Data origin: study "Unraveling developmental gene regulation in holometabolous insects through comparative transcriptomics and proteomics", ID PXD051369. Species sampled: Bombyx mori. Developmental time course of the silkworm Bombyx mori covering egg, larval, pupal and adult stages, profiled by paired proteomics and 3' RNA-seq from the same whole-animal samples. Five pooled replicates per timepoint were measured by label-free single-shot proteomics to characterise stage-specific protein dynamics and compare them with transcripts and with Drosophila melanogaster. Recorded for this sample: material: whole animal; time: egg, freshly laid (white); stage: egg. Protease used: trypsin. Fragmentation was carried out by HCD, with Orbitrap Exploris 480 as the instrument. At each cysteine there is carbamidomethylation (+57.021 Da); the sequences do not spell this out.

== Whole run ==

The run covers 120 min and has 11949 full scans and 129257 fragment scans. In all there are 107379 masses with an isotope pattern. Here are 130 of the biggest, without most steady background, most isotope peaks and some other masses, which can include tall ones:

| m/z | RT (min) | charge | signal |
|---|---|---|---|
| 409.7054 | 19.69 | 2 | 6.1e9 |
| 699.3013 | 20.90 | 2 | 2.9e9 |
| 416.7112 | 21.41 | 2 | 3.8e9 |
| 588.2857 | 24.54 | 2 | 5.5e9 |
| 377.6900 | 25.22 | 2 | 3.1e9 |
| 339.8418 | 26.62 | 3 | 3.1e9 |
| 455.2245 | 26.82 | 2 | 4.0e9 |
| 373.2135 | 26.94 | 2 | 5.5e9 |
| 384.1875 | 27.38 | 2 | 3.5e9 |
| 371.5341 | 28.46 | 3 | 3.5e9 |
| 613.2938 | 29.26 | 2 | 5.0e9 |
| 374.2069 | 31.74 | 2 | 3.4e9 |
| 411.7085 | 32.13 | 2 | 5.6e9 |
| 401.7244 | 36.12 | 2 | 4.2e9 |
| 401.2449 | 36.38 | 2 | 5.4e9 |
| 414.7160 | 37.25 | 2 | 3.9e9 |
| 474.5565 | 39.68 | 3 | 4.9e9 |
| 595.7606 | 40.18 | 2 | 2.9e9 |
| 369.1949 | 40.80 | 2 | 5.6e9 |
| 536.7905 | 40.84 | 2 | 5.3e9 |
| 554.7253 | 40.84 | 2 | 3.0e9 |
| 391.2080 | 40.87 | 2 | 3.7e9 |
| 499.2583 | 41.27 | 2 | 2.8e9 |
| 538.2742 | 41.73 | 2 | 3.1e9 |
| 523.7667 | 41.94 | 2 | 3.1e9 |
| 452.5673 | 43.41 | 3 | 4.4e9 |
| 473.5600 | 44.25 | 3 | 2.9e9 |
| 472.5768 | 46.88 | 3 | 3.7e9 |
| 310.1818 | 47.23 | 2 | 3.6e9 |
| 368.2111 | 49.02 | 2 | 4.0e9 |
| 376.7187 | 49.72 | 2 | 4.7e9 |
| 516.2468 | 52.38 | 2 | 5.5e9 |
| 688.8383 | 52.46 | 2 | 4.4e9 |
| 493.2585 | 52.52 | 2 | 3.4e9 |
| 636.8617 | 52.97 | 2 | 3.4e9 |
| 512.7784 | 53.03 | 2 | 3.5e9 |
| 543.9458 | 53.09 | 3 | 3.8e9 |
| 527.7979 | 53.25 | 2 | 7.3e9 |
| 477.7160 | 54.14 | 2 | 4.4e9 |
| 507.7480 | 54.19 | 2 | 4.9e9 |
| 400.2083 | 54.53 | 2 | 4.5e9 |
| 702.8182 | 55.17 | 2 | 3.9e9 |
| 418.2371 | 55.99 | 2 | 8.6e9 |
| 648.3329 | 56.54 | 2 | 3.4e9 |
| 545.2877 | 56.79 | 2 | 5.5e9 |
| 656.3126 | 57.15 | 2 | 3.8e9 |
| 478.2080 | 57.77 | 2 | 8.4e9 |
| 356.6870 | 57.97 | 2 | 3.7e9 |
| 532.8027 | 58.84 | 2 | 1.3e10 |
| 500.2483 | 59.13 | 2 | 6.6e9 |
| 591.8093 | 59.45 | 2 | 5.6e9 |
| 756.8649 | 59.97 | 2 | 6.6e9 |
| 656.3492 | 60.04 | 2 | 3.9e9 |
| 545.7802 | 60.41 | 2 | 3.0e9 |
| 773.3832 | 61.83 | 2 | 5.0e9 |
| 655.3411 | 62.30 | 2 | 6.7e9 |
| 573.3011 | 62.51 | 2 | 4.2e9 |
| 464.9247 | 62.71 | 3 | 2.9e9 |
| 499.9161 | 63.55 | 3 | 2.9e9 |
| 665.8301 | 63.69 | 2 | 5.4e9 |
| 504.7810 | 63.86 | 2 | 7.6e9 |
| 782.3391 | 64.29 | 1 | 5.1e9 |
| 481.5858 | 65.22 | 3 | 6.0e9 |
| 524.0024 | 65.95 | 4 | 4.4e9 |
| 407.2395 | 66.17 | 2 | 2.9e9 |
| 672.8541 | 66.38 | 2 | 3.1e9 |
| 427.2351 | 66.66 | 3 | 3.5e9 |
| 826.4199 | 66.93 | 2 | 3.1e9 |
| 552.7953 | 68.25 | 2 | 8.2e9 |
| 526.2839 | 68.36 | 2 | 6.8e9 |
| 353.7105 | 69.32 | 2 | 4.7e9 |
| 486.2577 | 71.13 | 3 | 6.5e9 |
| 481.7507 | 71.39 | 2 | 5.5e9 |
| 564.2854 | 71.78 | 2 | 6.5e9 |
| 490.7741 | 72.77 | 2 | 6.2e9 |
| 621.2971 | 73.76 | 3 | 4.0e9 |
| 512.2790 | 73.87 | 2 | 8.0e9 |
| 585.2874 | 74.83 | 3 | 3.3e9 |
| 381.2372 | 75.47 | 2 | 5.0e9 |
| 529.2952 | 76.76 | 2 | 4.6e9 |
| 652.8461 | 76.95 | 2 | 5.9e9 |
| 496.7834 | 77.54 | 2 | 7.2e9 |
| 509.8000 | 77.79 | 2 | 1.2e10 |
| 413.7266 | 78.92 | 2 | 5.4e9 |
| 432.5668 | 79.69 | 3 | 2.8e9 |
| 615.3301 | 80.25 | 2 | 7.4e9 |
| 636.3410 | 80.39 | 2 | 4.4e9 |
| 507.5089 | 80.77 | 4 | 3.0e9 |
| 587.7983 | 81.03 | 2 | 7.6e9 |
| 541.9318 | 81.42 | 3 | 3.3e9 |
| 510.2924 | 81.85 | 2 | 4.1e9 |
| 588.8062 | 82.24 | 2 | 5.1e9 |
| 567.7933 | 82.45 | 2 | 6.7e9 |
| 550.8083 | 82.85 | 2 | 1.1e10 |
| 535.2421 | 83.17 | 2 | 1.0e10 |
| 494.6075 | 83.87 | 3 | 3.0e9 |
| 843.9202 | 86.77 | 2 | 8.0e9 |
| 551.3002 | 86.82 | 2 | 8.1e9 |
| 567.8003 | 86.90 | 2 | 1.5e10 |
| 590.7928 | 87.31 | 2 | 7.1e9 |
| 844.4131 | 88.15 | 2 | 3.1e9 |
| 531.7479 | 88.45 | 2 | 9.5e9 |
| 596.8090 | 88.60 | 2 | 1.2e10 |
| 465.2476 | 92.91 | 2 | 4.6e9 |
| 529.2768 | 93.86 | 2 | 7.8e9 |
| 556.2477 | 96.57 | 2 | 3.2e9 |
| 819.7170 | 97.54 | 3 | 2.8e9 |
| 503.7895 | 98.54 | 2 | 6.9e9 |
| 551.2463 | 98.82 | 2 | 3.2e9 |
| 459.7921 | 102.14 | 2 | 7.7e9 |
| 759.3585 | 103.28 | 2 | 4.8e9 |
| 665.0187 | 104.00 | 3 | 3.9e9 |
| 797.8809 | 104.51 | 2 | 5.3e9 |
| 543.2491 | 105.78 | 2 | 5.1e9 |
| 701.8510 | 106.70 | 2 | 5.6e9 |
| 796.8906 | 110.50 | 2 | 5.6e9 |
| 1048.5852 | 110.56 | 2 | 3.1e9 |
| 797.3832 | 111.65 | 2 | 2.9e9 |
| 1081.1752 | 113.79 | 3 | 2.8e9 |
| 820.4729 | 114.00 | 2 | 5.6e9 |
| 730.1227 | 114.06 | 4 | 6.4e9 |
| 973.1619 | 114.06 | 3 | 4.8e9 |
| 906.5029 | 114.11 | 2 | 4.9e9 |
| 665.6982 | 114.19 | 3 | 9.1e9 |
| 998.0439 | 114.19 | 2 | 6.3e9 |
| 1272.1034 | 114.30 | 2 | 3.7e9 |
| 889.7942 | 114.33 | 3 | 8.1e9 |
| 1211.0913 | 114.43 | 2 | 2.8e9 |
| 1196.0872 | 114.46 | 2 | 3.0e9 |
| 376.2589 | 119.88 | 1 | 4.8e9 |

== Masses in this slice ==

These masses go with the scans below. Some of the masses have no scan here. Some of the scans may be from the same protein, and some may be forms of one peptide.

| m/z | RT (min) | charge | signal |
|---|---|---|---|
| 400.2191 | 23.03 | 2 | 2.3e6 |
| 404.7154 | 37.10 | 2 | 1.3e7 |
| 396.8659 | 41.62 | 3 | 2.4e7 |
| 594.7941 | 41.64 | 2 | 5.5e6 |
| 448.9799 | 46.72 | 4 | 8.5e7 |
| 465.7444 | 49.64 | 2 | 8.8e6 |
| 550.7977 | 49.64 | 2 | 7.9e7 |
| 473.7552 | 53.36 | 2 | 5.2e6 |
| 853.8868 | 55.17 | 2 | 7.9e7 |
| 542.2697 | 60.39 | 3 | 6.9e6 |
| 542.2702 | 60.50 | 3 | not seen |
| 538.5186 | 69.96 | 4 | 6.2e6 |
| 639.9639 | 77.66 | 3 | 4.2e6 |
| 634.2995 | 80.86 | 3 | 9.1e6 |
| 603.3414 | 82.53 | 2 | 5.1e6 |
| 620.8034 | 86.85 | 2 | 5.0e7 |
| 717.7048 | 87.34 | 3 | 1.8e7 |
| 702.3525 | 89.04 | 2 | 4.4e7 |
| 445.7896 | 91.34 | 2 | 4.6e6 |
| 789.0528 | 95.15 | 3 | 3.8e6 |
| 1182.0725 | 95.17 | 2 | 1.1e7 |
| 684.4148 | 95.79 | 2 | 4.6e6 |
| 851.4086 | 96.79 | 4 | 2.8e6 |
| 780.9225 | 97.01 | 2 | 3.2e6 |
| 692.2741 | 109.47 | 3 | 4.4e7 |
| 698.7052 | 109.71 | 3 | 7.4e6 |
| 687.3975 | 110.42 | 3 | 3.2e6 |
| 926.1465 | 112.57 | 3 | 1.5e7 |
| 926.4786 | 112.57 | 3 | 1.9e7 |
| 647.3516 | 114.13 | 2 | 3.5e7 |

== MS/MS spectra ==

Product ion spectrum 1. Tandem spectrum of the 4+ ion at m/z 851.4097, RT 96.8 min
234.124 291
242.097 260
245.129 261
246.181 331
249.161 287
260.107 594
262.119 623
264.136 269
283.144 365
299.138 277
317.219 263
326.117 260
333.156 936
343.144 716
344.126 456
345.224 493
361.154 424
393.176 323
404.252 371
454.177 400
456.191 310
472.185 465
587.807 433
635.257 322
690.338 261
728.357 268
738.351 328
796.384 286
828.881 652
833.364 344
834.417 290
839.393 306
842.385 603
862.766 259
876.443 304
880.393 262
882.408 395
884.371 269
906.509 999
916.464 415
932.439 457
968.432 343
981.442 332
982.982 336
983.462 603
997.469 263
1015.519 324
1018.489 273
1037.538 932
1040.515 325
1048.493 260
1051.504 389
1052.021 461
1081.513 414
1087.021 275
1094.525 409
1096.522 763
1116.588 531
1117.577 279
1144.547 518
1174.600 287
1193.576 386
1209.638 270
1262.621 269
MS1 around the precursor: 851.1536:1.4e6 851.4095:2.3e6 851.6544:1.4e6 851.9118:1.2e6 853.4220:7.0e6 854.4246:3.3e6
Matches:
1. QMTQYYSIVNAHTSGEELSSHMGFNIASAVK via the M+2 peak (prob. 90%)
Source protein: Piwi-like protein Siwi (Siwi, A8D8P8)
Marked peaks: y9 at 906.509, a3 at 333.156, y10 at 1037.538, b9-H2O at 1096.522, b3-H2O at 343.144, int FN at 262.119, b2 at 260.107, b4-NH3 at 472.185, y18++ at 932.439, b3-NH3 at 344.126, y11++ at 587.807, b3 at 361.154, y20++ at 1051.504, y23++ at 1193.576, y4 at 404.252, y19++ at 982.982, y2 at 246.181, int TQY at 393.176, b5-NH3 at 635.257, int FN-CO at 234.124, y11 at 1174.600, y21++ at 1087.021, b7-H2O at 884.371, y3 at 317.219, b2-H2O at 242.097, y25+++ at 862.766

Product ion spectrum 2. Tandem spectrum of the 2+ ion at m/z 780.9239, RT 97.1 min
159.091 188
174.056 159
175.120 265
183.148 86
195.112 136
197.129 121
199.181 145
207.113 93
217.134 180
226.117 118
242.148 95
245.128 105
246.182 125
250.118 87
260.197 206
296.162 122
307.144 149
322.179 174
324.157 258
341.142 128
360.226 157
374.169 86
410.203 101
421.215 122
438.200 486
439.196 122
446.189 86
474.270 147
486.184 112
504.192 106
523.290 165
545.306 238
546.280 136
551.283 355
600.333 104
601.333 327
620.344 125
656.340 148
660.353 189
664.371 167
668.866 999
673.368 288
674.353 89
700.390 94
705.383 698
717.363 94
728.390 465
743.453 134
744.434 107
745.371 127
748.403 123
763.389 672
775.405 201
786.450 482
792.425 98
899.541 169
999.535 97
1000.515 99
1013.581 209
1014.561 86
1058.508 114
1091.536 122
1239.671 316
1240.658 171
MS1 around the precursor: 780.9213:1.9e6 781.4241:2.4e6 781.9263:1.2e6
Matches:
1. [-17.0265]-QLPPENIIQANNVK (prob. 99%)
Source protein: Piwi-like protein Siwi (Siwi, A8D8P8)
Marked peaks: y12++ at 668.866, int PPEN at 438.200, y7 at 786.450, int PPENI at 551.283, y11 at 1239.671, y6 at 673.368, int PPE at 324.157, y5 at 545.306, y9 at 1013.581, b7 at 775.405, y12-NH3++ at 660.353, b3 at 322.179, y8 at 899.541, int PPENII at 664.371, y3 at 360.226, y6-NH3 at 656.340, y4 at 474.270, y2 at 246.182, y11++ at 620.344, a2 at 197.129, b2-H2O at 207.113

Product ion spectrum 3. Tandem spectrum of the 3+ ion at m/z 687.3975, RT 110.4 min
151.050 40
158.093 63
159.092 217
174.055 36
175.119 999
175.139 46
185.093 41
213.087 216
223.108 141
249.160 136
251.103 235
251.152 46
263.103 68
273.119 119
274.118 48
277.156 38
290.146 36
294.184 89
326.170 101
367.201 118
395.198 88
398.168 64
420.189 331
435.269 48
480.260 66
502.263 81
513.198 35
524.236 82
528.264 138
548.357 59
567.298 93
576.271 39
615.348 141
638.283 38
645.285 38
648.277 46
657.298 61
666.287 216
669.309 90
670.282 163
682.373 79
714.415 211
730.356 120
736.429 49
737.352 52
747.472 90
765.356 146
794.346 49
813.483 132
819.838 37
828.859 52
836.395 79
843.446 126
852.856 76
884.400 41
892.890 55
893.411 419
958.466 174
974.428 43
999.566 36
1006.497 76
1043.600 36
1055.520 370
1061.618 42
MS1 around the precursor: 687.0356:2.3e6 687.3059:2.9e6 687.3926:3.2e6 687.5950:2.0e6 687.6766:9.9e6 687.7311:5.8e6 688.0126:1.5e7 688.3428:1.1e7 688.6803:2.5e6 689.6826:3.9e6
Matches:
1. HLLAIAQLNSWVVITPER (prob. 90%)
Source protein: Piwi-like protein Siwi (Siwi, A8D8P8)
Marked peaks: y1 at 175.119, imm W at 159.092, y6 at 714.415, y5 at 615.348, y7 at 813.483, y4 at 502.263, y1-NH3 at 158.093, b5 at 548.357, b4 at 435.269, b2 at 251.152, b10 at 1061.618, y8 at 999.566, b10-H2O at 1043.600

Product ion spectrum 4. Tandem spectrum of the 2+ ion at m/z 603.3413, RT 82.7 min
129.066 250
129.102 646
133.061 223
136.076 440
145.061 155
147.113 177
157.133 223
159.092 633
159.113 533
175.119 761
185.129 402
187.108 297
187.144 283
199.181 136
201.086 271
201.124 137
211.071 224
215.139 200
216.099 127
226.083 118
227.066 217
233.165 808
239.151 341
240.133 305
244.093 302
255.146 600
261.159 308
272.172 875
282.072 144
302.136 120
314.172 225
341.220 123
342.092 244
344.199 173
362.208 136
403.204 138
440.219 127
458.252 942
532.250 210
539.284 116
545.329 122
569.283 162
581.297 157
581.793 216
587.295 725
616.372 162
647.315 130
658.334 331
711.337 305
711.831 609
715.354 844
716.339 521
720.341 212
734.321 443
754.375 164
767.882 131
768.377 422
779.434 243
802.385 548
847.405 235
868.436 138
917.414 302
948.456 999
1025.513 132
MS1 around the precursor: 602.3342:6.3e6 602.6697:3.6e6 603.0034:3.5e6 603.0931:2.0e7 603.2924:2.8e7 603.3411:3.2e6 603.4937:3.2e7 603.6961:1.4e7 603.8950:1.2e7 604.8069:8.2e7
Matches:
1. LAEIYAGVEIK (prob. 90%)
Source protein: Piwi-like protein Siwi (Siwi, A8D8P8)
Marked peaks: y1-H2O at 129.102, imm Y at 136.076, b2 at 185.129, y7 at 779.434, b3 at 314.172, a2 at 157.133, y1 at 147.113, y6 at 616.372, y5 at 545.329
Apparently also in the isolation window: QKAEVYSHVHMELISVDQDSGAEWPR, 5+, precursor 603.09. Ions: y1 at 175.119, y2 at 272.172, y3 at 458.252, y4 at 587.295, y5 at 658.334, y6 at 715.354, y7 at 802.385, y8 at 917.414

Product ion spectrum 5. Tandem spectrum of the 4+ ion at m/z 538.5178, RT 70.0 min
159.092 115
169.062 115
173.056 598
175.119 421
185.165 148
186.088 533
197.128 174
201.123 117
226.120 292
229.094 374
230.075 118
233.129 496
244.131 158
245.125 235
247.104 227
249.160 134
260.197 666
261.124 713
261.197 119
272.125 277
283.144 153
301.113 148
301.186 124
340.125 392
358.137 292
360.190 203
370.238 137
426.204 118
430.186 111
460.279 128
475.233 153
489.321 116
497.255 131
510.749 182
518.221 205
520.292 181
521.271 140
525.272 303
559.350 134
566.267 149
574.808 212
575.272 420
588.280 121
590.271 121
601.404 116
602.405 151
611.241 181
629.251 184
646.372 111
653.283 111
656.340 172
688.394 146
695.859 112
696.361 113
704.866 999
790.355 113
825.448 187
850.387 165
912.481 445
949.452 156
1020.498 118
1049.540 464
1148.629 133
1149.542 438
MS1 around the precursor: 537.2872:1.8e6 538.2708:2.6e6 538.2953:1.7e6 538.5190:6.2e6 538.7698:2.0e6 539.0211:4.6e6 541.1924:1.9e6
Matches:
1. DGVGDGQIPYVHSHEVAEIK via the M+1 peak (prob. 99%)
Source protein: Piwi-like protein Siwi (Siwi, A8D8P8)
Marked peaks: y12++ at 704.866, y2 at 260.197, b2 at 173.056, y9 at 1049.540, y8 at 912.481, y9++ at 525.272, int GDGQ at 358.137, b3 at 272.125, y10++ at 574.808, int PYV at 360.190, y7 at 825.448, b7 at 629.251, b7-H2O at 611.241, y11++ at 656.340, a3 at 244.131, int DGQ at 301.113, y6 at 688.394, y5 at 559.350, int PYVH at 497.255, y4 at 460.279, y12-H2O++ isotope at 696.361, y12-H2O++ at 695.859

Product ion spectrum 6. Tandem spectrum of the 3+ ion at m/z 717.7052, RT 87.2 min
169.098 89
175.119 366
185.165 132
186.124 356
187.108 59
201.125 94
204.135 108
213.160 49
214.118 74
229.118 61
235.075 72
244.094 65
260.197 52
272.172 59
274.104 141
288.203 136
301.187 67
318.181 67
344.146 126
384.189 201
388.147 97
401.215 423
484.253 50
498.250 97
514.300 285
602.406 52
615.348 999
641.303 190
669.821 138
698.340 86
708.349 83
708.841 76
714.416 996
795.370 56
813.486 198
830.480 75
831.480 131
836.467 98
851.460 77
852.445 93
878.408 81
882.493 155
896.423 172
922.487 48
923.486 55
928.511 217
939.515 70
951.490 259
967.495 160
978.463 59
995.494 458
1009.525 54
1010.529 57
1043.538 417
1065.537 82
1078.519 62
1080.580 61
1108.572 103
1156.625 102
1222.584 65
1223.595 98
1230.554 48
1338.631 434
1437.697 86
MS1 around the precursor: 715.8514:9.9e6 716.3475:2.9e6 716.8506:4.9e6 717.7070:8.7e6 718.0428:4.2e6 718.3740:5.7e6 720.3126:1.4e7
Matches:
1. SGENPRPGTVIDDVVTLPER (prob. 99%)
Source protein: Piwi-like protein Siwi (Siwi, A8D8P8)
Marked peaks: y5 at 615.348, y6 at 714.416, b10 at 995.494, b13 at 1338.631, y3 at 401.215, y9 at 1043.538, y1 at 175.119, y4 at 514.300, y8 at 928.511, y3-NH3 at 384.189, y7 at 813.486, b6 at 641.303, b9 at 896.423, a10 at 967.495, y16++ at 882.493, b3 at 274.104, b13++ at 669.821, int VI-CO at 185.165, int IDD at 344.146, b11 at 1108.572, y10 at 1156.625, b12 at 1223.595, b10++ at 498.250, b4 at 388.147, int TV at 201.125, b14 at 1437.697, b9-H2O at 878.408, y17++ at 939.515, int EN at 244.094, int ID at 229.118, a11 at 1080.580, b10-NH3 at 978.463, b8 at 795.370, int VI at 213.160

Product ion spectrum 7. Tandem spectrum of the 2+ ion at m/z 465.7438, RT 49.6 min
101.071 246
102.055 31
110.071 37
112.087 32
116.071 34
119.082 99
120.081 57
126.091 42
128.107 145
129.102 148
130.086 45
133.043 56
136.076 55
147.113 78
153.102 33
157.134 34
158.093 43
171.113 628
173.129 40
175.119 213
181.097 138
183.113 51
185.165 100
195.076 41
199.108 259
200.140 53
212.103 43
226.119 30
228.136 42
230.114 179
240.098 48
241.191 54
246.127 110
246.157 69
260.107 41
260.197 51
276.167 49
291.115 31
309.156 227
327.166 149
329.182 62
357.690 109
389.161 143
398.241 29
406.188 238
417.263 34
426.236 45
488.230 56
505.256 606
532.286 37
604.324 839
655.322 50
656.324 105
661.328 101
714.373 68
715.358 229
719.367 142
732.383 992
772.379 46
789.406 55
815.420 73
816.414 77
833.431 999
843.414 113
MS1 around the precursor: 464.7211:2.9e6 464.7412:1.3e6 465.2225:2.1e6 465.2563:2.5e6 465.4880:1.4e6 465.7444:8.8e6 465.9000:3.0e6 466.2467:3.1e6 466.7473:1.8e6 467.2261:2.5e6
Matches:
1. PTQVVCAR (prob. 99%)
Source protein: Piwi-like protein Siwi (Siwi, A8D8P8)
Marked peaks: y7 at 833.431, y6 at 732.383, y5 at 604.324, a2 at 171.113, y4 at 505.256, b2 at 199.108, imm Q at 101.071, y3 at 406.188, y6-NH3 at 715.358, b3-H2O at 309.156, y1 at 175.119, int TQ at 230.114, b3 at 327.166, y3-NH3 at 389.161, b2-H2O at 181.097, y7-H2O at 815.420, y2 at 246.157, int TQV at 329.182, imm C(cam) at 133.043, y4-NH3 at 488.230, int QV-CO at 200.140, b4 at 426.236, y1-NH3 at 158.093, int TQ-H2O at 212.103, int QV at 228.136, int VC at 260.107, imm R-NH3 at 112.087, a4 at 398.241

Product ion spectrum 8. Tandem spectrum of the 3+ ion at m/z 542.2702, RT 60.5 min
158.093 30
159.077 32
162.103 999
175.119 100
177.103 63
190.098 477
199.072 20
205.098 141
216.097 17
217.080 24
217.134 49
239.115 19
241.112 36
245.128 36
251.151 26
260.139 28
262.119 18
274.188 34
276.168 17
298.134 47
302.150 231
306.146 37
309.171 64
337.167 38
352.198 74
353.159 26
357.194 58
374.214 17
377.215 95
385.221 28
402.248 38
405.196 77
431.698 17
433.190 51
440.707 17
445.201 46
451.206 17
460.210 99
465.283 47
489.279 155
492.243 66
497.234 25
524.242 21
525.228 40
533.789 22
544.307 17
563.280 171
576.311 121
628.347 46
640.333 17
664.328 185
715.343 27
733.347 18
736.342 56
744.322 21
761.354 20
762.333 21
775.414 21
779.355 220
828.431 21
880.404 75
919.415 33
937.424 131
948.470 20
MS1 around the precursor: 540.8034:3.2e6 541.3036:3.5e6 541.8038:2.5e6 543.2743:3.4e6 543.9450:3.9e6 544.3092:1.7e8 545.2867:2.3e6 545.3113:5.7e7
Matches:
1. LTHLYFNCSSQVR (prob. 99%)
Source protein: Piwi-like protein Siwi (Siwi, A8D8P8)
Marked peaks: y4 at 489.279, y5 at 576.311, y1 at 175.119, b3 at 352.198, y6 at 736.342, b4 at 465.283, b5 at 628.347, y3 at 402.248, y2 at 274.188, y1-NH3 at 158.093, y3-NH3 at 385.221, b6 at 775.414

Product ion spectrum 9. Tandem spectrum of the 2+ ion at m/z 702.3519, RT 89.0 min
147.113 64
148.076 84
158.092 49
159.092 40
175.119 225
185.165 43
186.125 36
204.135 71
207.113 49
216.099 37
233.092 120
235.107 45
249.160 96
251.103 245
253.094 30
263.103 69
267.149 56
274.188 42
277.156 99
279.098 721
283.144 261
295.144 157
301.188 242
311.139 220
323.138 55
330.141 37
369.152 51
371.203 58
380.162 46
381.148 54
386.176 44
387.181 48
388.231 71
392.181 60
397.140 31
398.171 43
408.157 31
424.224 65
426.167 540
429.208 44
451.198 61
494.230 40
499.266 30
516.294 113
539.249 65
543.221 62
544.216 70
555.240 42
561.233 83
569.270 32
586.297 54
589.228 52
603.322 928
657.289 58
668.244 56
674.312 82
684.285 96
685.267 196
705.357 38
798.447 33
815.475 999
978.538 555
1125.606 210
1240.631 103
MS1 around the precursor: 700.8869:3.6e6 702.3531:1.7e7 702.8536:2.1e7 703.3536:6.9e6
Matches:
1. YDFYLVSQNVR (prob. 99%)
Source protein: Piwi-like protein Siwi (Siwi, A8D8P8)
Marked peaks: y7 at 815.475, y5 at 603.322, b2 at 279.098, y8 at 978.538, b3 at 426.167, int FY-CO at 283.144, a2 at 251.103, y1 at 175.119, int FY at 311.139, y9 at 1125.606, y4 at 516.294, y10 at 1240.631, int YL at 277.156, int YL-CO at 249.160, a4 at 561.233, y3 at 388.231, int DF at 263.103, int FYL at 424.224, int DFYL at 539.249, y3-NH3 at 371.203, y5-NH3 at 586.297, b4 at 589.228, y1-NH3 at 158.092, int DF-CO at 235.107, int VSQN at 429.208, a3 at 398.171, y2 at 274.188, int SQN at 330.141, int SQ at 216.099, y7-NH3 at 798.447, b3-H2O at 408.157, y4-NH3 at 499.266

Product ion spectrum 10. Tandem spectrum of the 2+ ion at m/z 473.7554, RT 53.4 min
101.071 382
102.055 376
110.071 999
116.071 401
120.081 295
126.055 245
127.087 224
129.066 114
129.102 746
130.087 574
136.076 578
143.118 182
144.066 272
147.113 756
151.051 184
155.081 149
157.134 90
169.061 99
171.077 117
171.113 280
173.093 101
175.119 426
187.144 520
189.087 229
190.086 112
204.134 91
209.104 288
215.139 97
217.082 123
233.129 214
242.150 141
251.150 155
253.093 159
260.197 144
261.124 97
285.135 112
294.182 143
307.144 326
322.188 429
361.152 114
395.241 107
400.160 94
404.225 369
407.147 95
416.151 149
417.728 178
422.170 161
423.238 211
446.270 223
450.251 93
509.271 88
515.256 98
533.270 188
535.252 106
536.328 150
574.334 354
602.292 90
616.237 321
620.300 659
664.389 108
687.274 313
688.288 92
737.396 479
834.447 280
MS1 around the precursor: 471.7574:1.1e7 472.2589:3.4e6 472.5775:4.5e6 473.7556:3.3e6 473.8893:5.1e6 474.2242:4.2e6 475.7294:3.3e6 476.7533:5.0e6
Matches:
1. VAIQIN[+0.9840]CK (prob. 80%)
Source protein: Piwi-like protein Siwi (Siwi, A8D8P8), if the peptide is right
Marked peaks: y1 at 147.113, y1-H2O at 129.102, y1-NH3 at 130.087, imm Q at 101.071, y2 at 307.144, b2 at 171.113, a2 at 143.118, y3 at 422.170, y4 at 535.252

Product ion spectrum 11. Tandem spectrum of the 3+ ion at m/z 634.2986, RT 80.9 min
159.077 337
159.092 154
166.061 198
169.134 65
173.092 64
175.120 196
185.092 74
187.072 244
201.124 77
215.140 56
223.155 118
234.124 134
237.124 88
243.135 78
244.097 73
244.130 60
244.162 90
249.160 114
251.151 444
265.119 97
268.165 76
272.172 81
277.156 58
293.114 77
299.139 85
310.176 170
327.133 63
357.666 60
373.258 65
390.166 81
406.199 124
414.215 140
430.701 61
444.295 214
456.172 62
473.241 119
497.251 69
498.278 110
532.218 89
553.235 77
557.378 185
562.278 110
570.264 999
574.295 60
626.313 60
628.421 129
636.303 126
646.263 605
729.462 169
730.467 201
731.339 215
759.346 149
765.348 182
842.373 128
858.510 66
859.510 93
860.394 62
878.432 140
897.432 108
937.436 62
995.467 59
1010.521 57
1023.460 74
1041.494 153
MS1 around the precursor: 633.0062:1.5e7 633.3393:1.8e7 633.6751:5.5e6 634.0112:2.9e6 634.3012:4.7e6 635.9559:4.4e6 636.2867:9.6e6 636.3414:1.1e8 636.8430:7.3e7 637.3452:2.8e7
Matches:
1. MRDENITYIEYYYK (prob. 99%)
Source protein: Piwi-like protein Siwi (Siwi, A8D8P8)
Marked peaks: b5 at 646.263, y5 at 765.348, y2 at 310.176, y7 at 1041.494, b6 at 759.346, y6 at 878.432, y4 at 636.303, int YIE at 406.199, y3 at 473.241, b4 at 532.218, y3++ at 237.124, b8 at 1023.460, b7 at 860.394, b7++ at 430.701, a8 at 995.467
Apparently also in the isolation window: DAVDKGPLDQETAIAVVR, 3+, precursor 633.01. Ions: y1 at 175.120, b2 at 187.072, y3 at 373.258, y4 at 444.295, y5 at 557.378, y7 at 729.462, y8 at 858.510

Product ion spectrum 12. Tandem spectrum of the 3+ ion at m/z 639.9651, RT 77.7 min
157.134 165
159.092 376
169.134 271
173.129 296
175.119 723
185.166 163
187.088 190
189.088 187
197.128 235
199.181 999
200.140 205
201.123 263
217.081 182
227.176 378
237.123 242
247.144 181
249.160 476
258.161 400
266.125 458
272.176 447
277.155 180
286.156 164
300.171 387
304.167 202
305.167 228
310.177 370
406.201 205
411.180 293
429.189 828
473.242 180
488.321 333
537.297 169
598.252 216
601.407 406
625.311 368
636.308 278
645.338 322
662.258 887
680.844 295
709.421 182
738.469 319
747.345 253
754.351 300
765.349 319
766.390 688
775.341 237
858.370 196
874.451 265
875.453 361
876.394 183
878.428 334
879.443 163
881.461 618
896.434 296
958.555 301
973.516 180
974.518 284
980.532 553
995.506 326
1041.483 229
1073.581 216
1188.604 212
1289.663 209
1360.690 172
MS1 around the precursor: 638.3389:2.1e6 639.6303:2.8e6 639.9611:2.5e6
Matches:
1. M[+15.9949]RDENITYIEYYYK via the M+1 peak (prob. 99%)
Source protein: Piwi-like protein Siwi (Siwi, A8D8P8)
Marked peaks: b5 at 662.258, y2 at 310.177, y6 at 878.428, y5 at 765.349, y4 at 636.308, y5-H2O at 747.345, y3++ at 237.123, b6 at 775.341, y7 at 1041.483, b7-H2O at 858.370, b7 at 876.394, y3 at 473.242

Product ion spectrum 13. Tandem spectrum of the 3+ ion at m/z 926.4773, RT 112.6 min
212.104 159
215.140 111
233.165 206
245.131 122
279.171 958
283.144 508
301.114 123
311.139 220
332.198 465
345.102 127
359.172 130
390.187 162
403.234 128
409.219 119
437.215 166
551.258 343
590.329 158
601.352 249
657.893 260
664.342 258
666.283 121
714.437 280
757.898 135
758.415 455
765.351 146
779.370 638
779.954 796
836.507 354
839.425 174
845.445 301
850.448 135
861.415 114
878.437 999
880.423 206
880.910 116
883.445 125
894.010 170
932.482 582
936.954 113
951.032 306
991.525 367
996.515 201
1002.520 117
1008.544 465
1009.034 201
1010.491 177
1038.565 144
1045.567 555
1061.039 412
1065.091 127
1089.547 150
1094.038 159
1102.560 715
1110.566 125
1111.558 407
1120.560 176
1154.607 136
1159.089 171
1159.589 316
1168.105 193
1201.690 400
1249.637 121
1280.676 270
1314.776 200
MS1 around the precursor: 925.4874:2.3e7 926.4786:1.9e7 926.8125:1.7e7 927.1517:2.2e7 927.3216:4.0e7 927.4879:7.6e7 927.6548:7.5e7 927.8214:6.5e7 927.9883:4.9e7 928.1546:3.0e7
Matches:
1. LAFLAANSLHNQPHYSLNETLYFL via the M+1 peak (prob. 90%)
Source protein: Piwi-like protein Siwi (Siwi, A8D8P8)
Marked peaks: y2 at 279.171, b20-H2O++ at 1102.560, b3 at 332.198, b19++ at 1061.039, b20++ at 1111.558, b21-NH3++ at 1159.589, b12 at 1280.676, b18++ at 996.515, b21++ at 1168.105, b15++ at 839.425, b21-H2O++ at 1159.089, b10 at 1038.565, b14++ at 757.898, int AFLA at 403.234, b22++ at 1249.637, y14-NH3++ at 861.415

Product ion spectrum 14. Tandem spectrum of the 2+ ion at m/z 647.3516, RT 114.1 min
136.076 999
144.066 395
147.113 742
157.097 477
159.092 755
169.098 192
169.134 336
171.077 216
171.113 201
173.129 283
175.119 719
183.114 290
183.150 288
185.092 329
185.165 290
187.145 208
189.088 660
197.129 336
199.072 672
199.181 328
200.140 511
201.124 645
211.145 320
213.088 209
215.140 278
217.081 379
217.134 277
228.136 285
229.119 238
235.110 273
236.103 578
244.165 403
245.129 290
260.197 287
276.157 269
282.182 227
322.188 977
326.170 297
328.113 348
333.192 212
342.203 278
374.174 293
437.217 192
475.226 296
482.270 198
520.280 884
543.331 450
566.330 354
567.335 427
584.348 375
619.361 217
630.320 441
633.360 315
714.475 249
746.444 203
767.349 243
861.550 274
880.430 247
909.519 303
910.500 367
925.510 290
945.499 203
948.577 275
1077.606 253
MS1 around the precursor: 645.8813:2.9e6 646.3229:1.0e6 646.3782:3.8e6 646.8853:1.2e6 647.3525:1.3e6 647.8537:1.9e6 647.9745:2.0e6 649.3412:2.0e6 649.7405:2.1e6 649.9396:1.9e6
Matches:
1. DTESFIDLIIK (prob. 99%)
Source protein: Piwi-like protein Siwi (Siwi, A8D8P8)
Marked peaks: y1 at 147.113, b2-H2O at 199.072, a2 at 189.088, b2 at 217.081, b3-H2O at 328.113, y2 at 260.197, y8 at 948.577, y7 at 861.550, y6 at 714.475

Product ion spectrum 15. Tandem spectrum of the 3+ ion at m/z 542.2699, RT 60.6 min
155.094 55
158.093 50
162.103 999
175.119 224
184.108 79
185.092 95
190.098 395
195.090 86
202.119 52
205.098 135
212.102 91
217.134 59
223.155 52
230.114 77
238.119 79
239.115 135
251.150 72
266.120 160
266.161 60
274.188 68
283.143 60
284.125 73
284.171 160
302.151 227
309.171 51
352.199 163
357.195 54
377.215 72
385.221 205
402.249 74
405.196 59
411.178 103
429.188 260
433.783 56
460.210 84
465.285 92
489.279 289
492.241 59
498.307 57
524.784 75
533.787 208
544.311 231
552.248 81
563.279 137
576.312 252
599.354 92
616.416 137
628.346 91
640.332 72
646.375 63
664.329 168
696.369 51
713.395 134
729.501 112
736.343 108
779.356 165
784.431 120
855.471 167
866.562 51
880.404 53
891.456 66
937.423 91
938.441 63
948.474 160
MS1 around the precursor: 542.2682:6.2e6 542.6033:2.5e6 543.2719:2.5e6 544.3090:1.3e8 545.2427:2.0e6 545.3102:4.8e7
The same precursor as scan 8 and at about the same time. The peaks in common include scan 8's b4, b5, y1, y2, y3, y4, y5 and y6.
Matches:
1. LTHLYFNCSSQVR (prob. 99%)
Source protein: Piwi-like protein Siwi (Siwi, A8D8P8)
Marked peaks: y4 at 489.279, y5 at 576.312, y1 at 175.119, y3-NH3 at 385.221, b3 at 352.199, y6 at 736.343, b4 at 465.285, b5 at 628.346, y3 at 402.249, y2 at 274.188, y1-NH3 at 158.093

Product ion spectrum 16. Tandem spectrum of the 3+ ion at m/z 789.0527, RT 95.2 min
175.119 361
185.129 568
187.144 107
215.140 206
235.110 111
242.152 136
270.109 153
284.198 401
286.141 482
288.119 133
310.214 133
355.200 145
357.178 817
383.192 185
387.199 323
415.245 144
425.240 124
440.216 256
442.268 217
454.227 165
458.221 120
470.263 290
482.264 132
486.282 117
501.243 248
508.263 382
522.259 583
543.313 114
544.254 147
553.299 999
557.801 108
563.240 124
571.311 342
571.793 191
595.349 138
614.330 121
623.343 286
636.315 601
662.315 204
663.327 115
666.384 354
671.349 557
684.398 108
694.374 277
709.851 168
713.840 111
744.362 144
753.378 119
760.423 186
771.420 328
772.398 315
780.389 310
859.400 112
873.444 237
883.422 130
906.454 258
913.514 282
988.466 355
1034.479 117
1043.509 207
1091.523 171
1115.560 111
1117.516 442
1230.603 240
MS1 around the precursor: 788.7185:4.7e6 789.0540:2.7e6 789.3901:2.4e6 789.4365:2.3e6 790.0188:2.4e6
Matches:
1. EGTIAPTSYNVIEDTTGLNPDR via the M+2 peak (prob. 99%)
Source protein: Piwi-like protein Siwi (Siwi, A8D8P8)
Marked peaks: int APTS at 357.178, y6 at 671.349, int PTS at 286.141, y10 at 1117.516, y1 at 175.119, y9 at 988.466, y3 at 387.199, y7 at 772.398, int LNPD at 440.216, y4 at 501.243, y11 at 1230.603, y8 at 873.444, int PTSYNV at 662.315, b4-H2O at 383.192, b5-H2O at 454.227, b3-H2O at 270.109, b3 at 288.119, y5 at 614.330, b10 at 1034.479, y13-NH3++ at 713.840

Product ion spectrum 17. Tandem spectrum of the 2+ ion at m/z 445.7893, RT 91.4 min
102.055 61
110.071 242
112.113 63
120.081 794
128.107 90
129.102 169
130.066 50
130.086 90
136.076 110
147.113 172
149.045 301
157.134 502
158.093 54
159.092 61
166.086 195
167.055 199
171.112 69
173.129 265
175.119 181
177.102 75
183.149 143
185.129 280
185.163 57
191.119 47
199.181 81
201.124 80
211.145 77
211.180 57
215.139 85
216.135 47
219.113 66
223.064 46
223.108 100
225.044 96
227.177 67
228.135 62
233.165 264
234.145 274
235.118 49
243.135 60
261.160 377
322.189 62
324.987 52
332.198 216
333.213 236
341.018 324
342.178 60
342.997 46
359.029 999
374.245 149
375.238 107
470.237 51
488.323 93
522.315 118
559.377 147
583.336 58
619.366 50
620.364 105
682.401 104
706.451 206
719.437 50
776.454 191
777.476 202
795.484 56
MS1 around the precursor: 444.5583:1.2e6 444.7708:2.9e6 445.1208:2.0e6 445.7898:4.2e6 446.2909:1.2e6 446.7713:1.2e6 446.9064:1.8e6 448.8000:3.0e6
Matches:
1. LAFIIVSK (prob. 90%)
Source protein: Piwi-like protein Siwi (Siwi, A8D8P8)
Marked peaks: imm F at 120.081, a2 at 157.134, b2 at 185.129, y2 at 234.145, y3 at 333.213, b3 at 332.198, y6 at 706.451, y1 at 147.113, y1-H2O at 129.102, int FII at 374.245, y5 at 559.377, y1-NH3 at 130.086, y4-NH3++ at 215.139, y2-H2O at 216.135

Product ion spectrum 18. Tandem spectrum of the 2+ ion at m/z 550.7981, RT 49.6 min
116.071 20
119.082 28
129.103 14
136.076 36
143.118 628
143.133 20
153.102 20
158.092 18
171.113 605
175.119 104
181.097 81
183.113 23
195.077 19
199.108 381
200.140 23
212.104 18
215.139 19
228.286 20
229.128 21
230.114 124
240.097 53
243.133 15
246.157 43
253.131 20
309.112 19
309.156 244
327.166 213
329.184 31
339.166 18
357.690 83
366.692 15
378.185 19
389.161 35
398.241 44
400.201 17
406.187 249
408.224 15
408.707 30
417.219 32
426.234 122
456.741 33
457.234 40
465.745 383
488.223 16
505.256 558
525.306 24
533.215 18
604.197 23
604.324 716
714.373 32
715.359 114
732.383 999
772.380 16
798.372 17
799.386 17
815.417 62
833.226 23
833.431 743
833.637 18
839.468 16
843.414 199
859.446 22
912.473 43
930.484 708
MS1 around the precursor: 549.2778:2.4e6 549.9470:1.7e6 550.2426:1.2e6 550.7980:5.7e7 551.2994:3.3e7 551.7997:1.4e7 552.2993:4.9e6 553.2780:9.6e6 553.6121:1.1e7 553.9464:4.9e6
Relative to scan 7, this peptide measures about 170.11 Da heavier. The two peak together, so the shorter may have broken off the longer in the ion source. The peaks in common include that scan's y1, y2, y3, y4, y5, y6 and y7.
Matches:
1. AVPTQVVCAR (prob. 99%)
Source protein: Piwi-like protein Siwi (Siwi, A8D8P8)
Marked peaks: y6 at 732.383, y7 at 833.431, y5 at 604.324, y8 at 930.484, a2 at 143.118, b2 at 171.113, y4 at 505.256, y8++ at 465.745, int PT at 199.108, y3 at 406.187, int PTQ-H2O at 309.156, int PTQ at 327.166, int TQ at 230.114, int VPTQ at 426.234, y6-NH3 at 715.359, y1 at 175.119, int PT-H2O at 181.097, y7-H2O at 815.417, y2 at 246.157, y8-H2O at 912.473, y8-NH3++ at 457.234, y3-NH3 at 389.161, y8-H2O++ at 456.741, y7++ at 417.219, int TQV at 329.184, y7-NH3++ at 408.707, int PTQVV at 525.306, y2-NH3 at 229.128, b2-H2O at 153.102, y1-NH3 at 158.092, int TQ-H2O at 212.104, y6++ at 366.692

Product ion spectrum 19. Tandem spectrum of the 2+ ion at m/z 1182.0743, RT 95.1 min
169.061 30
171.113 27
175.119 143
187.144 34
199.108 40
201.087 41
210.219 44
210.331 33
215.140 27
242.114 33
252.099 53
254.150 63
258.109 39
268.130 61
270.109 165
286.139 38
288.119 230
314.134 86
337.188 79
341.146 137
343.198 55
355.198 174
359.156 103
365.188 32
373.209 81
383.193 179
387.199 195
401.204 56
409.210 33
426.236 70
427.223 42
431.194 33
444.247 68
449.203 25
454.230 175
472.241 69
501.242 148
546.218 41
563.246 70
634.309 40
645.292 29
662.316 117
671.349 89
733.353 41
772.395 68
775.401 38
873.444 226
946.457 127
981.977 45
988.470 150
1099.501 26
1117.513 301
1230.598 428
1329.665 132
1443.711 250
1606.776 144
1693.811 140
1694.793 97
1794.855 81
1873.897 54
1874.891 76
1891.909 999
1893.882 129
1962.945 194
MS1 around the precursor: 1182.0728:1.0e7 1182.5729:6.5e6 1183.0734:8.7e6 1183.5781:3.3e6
Matches:
1. EGTIAPTSYNVIEDTTGLNPDR (prob. 99%)
Source protein: Piwi-like protein Siwi (Siwi, A8D8P8)
Marked peaks: y17 at 1891.909, y11 at 1230.598, y10 at 1117.513, y13 at 1443.711, b3 at 288.119, y8 at 873.444, y3 at 387.199, y18 at 1962.945, b4-H2O at 383.193, b5-H2O at 454.230, b3-H2O at 270.109, y9 at 988.470, y4 at 501.242, y14 at 1606.776, y1 at 175.119, y15 at 1693.811, y12 at 1329.665, y17++ at 946.457, int PTSYNV at 662.316, y6 at 671.349, a4 at 373.209, y16 at 1794.855, y17-NH3 at 1874.891, int PTSYN at 563.246, b5 at 472.241, a5 at 444.247, y7 at 772.395, int PTS-H2O at 268.130, b4 at 401.204, int GTIA at 343.198, y17-H2O at 1873.897, y18++ at 981.977, int PT at 199.108, int PTS at 286.139, int TI-CO at 187.144, b2-H2O at 169.061, int TI at 215.140, int GL at 171.113, y10-H2O at 1099.501, int PTSY at 449.203

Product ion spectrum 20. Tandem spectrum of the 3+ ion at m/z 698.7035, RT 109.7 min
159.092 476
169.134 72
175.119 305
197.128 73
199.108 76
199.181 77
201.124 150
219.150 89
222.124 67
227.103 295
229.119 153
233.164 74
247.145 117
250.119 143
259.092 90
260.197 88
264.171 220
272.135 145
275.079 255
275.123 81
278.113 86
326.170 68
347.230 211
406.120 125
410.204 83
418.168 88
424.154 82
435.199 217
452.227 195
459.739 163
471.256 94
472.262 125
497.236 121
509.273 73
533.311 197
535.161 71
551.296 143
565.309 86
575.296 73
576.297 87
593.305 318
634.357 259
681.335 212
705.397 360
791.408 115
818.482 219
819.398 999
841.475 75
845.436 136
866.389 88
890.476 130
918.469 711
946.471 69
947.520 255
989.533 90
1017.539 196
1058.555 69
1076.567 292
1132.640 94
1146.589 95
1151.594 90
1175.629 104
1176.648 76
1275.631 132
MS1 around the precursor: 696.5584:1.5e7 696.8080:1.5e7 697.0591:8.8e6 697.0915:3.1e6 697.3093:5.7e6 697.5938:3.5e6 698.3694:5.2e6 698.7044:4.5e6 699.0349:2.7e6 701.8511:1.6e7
Matches:
1. RFTSTPEVVEELATWSLK via the M+1 peak (prob. 99%)
Source protein: Piwi-like protein Siwi (Siwi, A8D8P8)
Marked peaks: b7 at 819.398, b8 at 918.469, imm W at 159.092, y6 at 705.397, b5 at 593.305, int PE at 227.103, y9 at 1076.567, y5 at 634.357, y8 at 947.520, y7 at 818.482, y3 at 347.230, y4 at 533.311, b9 at 1017.539, b8++ at 459.739, int EV at 229.119, int SL at 201.124, b11 at 1275.631, a8 at 890.476, a7 at 791.408, y10 at 1175.629, b10 at 1146.589, int EE at 259.092, y2 at 260.197, b5-H2O isotope at 576.297, a5 at 565.309, b7++ at 410.204, int TP at 199.108, b5-H2O at 575.296, b9++ at 509.273, y9-H2O at 1058.555, int PEV at 326.170

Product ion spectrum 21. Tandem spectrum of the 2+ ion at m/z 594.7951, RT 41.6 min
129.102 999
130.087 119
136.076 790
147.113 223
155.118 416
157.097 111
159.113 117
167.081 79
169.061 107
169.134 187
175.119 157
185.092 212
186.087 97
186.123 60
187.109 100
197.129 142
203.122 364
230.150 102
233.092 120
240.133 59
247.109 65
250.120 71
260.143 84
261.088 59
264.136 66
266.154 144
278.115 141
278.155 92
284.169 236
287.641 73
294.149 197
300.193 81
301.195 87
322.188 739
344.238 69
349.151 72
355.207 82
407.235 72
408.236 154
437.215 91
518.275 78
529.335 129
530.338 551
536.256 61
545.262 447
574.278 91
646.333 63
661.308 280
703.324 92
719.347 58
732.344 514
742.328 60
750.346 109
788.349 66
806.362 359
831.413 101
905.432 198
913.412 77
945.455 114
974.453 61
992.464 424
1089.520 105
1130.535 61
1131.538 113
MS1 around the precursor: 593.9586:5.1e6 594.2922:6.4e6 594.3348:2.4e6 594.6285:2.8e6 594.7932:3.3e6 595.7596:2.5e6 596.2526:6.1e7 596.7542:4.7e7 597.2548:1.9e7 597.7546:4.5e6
Matches:
1. VPSVCQYAHK (prob. 99%)
Source protein: Piwi-like protein Siwi (Siwi, A8D8P8)
Marked peaks: y1-H2O at 129.102, imm Y at 136.076, y9++ at 545.262, y8 at 992.464, y6 at 806.362, y2 at 284.169, y1 at 147.113, a2 at 169.134, b3-H2O at 266.154, b2 at 197.129, y1-NH3 at 130.087, y9 at 1089.520, y3 at 355.207, y4 at 518.275, y5 at 646.333, y8-H2O at 974.453, y9-H2O++ at 536.256
Apparently also in the isolation window: VMKQYGQNVASHDFR, 3+, precursor 593.96. Ions: y1 at 175.119, y2 at 322.188, y3 at 437.215, y4 at 574.278, y5 at 661.308, y6 at 732.344, y7 at 831.413, y8 at 945.455, y10 at 1130.535

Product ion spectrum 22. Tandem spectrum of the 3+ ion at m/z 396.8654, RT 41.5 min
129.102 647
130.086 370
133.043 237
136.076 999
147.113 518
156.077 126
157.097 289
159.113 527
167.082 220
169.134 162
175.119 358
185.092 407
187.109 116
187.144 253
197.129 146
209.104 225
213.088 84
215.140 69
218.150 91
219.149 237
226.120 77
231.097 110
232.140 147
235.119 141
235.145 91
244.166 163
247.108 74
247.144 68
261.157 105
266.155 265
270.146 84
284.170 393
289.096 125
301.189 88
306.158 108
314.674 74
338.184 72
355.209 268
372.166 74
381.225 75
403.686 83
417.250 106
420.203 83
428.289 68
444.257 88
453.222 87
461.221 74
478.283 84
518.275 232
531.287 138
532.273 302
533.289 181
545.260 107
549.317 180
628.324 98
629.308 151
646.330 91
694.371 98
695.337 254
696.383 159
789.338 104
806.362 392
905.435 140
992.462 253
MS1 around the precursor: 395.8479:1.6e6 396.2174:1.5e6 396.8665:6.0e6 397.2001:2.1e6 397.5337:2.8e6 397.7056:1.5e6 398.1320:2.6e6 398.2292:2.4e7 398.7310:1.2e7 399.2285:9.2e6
Same neutral mass as scan 21, at another charge and at about the same time. The peaks in common include scan 21's y1, y2, y3, y4, y5, y6, y8 and y9++.
Matches:
1. VPSVCQYAHK (prob. 99%)
Source protein: Piwi-like protein Siwi (Siwi, A8D8P8)
Marked peaks: imm Y at 136.076, y1-H2O at 129.102, y1 at 147.113, y2 at 284.170, y6 at 806.362, y1-NH3 at 130.086, y3 at 355.209, b3-H2O at 266.155, y8 at 992.462, imm C(cam) at 133.043, y4 at 518.275, a2 at 169.134, y5-NH3 at 629.308, b2 at 197.129, b8 at 905.435, y9++ at 545.260, y6-NH3 at 789.338, y5 at 646.330, y7++ at 453.222, y6++ at 403.686, int YAH at 372.166, y3-NH3 at 338.184

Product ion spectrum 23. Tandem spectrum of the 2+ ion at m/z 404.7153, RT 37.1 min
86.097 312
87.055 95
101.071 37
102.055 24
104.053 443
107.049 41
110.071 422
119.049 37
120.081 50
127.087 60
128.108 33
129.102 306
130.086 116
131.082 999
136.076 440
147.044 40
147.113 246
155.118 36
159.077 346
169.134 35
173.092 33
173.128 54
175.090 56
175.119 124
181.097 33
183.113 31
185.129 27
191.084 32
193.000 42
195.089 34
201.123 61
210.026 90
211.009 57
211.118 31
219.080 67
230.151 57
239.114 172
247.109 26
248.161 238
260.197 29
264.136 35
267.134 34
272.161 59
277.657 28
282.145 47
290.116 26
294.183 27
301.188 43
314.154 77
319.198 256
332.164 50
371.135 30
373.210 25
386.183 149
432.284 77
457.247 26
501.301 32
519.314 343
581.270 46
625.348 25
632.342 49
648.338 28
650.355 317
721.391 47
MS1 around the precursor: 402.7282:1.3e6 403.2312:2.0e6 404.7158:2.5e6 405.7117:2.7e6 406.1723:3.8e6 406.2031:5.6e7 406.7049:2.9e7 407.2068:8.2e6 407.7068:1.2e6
Matches:
1. SAMSIATK (prob. 99%)
Source protein: Piwi-like protein Siwi (Siwi, A8D8P8)
Marked peaks: a2 at 131.082, imm M at 104.053, b2 at 159.077, y5 at 519.314, y6 at 650.355, imm L/I at 86.097, y1-H2O at 129.102, y3 at 319.198, y1 at 147.113, y2 at 248.161, y1-NH3 at 130.086, int MSI-H2O at 314.154, y4 at 432.284, int MS at 219.080, int SI at 201.123, int SIA at 272.161, y2-H2O at 230.151, int SI-CO at 173.128, int MSI at 332.164, y6-H2O at 632.342, y7 at 721.391, y3-H2O at 301.188, int AT at 173.092, int MS-CO at 191.084, y5-H2O at 501.301, int SI-H2O at 183.113, int IA at 185.129, b3 at 290.116, int SIAT at 373.210

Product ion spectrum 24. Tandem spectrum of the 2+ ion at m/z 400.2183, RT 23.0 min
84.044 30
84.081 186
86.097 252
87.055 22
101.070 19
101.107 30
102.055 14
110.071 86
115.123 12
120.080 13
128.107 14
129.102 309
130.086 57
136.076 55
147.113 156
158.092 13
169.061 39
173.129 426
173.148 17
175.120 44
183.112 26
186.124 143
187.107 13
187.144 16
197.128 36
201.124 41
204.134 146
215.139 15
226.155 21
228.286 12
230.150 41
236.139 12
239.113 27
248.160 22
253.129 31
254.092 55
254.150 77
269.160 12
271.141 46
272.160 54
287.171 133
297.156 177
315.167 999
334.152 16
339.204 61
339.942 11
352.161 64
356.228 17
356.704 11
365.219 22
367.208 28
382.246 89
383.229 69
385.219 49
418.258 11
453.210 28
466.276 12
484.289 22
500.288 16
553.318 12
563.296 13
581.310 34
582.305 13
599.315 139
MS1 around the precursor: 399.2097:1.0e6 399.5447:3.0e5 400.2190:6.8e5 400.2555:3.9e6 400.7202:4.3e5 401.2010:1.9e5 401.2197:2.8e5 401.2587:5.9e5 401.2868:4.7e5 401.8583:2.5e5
Matches:
1. SLDVHTK (prob. 99%)
Source protein: Piwi-like protein Siwi (Siwi, A8D8P8)
Marked peaks: a2 at 173.129, y1-H2O at 129.102, imm L/I at 86.097, imm K-NH3 at 84.081, y1 at 147.113, y5 at 599.315, imm H at 110.071, int DVH at 352.161, y1-NH3 at 130.086, y3 at 385.219, b2 at 201.124, y2-H2O at 230.150, y5-H2O at 581.310, imm K at 101.107, y3-H2O at 367.208, int DVHT at 453.210, b2-H2O at 183.112, y2 at 248.160, y4 at 484.289, y4-H2O at 466.276, y6++ at 356.704

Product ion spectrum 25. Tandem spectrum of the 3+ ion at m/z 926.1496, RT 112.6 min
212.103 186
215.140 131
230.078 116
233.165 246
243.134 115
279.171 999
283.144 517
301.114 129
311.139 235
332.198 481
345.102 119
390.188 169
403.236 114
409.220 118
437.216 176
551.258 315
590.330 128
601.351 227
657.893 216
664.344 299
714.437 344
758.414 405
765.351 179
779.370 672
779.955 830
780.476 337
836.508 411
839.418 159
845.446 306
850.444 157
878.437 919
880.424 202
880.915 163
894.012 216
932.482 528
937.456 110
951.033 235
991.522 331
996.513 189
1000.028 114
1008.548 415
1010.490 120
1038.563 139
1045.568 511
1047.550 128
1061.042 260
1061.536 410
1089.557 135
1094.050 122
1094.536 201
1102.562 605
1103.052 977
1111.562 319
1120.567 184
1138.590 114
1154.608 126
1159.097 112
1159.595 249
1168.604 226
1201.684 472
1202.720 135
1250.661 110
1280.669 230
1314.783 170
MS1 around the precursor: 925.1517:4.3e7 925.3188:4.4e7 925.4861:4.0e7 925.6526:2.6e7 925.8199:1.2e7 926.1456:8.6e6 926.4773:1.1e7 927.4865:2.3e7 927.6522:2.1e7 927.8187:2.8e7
Matches:
1. LAFLAANSLHNQPHYSLNETLYFL (prob. 85%)
Source protein: Piwi-like protein Siwi (Siwi, A8D8P8)
Marked peaks: y2 at 279.171, b20-NH3++ at 1103.052, b20-H2O++ at 1102.562, b3 at 332.198, b19++ isotope at 1061.536, b20++ at 1111.562, b19++ at 1061.042, b21-NH3++ at 1159.595, b12 at 1280.669, b18++ at 996.513, b15++ at 839.418, b10 at 1038.563, int AFLA at 403.236, b21-H2O++ at 1159.097

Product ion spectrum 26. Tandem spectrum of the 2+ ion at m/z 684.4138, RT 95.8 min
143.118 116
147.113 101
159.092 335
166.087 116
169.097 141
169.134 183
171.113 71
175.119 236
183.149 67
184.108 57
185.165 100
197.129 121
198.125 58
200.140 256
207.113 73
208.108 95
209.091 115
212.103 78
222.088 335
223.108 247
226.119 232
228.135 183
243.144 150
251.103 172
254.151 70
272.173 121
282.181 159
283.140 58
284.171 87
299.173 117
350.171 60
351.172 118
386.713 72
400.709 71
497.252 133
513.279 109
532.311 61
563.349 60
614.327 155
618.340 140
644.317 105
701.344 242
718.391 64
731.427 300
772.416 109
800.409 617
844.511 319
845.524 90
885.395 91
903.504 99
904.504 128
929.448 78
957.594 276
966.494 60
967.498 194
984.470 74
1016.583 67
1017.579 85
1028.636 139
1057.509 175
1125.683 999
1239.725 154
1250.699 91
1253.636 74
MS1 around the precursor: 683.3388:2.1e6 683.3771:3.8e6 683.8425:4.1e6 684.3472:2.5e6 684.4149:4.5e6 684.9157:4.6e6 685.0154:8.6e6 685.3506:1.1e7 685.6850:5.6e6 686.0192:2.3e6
Matches:
1. KNPALILCVLAR (prob. 99%)
Source protein: Piwi-like protein Siwi (Siwi, A8D8P8)
Marked peaks: y10 at 1125.683, y7 at 844.511, y6 at 731.427, y8 at 957.594, y1 at 175.119, b2-NH3 at 226.119, int PAL at 282.181, y11 at 1239.725, b2 at 243.144, y5 at 618.340, y9 at 1028.636, y10++ at 563.349, int NPA at 283.140

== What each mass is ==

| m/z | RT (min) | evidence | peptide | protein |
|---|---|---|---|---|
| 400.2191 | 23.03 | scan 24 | SLDVHTK | Siwi |
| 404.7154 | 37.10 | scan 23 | SAMSIATK | Siwi |
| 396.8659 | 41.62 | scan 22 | VPSVCQYAHK | Siwi |
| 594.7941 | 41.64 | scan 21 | VPSVCQYAHK | Siwi |
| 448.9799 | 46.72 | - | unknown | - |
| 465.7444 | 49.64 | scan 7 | PTQVVCAR | Siwi |
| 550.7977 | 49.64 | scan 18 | AVPTQVVCAR | Siwi |
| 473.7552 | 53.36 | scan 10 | VAIQIN[+0.9840]CK (uncertain) | Siwi, if the peptide is right |
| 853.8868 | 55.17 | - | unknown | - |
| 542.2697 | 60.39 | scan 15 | LTHLYFNCSSQVR | Siwi |
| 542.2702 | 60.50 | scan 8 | LTHLYFNCSSQVR | Siwi |
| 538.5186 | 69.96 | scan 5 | DGVGDGQIPYVHSHEVAEIK via the M+1 peak | Siwi |
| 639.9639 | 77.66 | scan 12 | M[+15.9949]RDENITYIEYYYK via the M+1 peak | Siwi |
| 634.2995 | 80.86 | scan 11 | MRDENITYIEYYYK | Siwi |
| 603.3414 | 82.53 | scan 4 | LAEIYAGVEIK | Siwi |
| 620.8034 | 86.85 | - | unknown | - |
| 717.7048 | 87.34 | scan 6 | SGENPRPGTVIDDVVTLPER | Siwi |
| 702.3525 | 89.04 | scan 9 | YDFYLVSQNVR | Siwi |
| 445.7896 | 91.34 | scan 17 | LAFIIVSK | Siwi |
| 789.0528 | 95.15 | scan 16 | EGTIAPTSYNVIEDTTGLNPDR via the M+2 peak | Siwi |
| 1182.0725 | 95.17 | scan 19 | EGTIAPTSYNVIEDTTGLNPDR | Siwi |
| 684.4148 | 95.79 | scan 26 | KNPALILCVLAR | Siwi |
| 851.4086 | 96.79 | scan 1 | QMTQYYSIVNAHTSGEELSSHMGFNIASAVK via the M+2 peak | Siwi |
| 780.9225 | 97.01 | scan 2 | [-17.0265]-QLPPENIIQANNVK | Siwi |
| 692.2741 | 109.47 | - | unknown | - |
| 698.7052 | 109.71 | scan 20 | RFTSTPEVVEELATWSLK via the M+1 peak | Siwi |
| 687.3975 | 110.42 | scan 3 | HLLAIAQLNSWVVITPER | Siwi |
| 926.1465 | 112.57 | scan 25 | LAFLAANSLHNQPHYSLNETLYFL | Siwi |
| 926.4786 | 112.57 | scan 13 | LAFLAANSLHNQPHYSLNETLYFL via the M+1 peak | Siwi |
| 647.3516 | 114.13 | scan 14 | DTESFIDLIIK | Siwi |

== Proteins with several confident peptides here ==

- Scans 1, 2, 3, 4, 5, 6, 7, 8, 9, 11, 12, 13, 14, 15, 16, 17, 18, 19, 20, 21, 22, 23, 24, 25 and 26: 20 peptides of Piwi-like protein Siwi (Siwi, A8D8P8). These scans cover residues 372-385, 441-447, 463-480, 492-505, 523-540, 544-554, 590-601, 619-628, 634-641, 692-722, 740-759, 762-780, 793-845 and 853-899 of its 899 residues. Scan 10 may belong here too.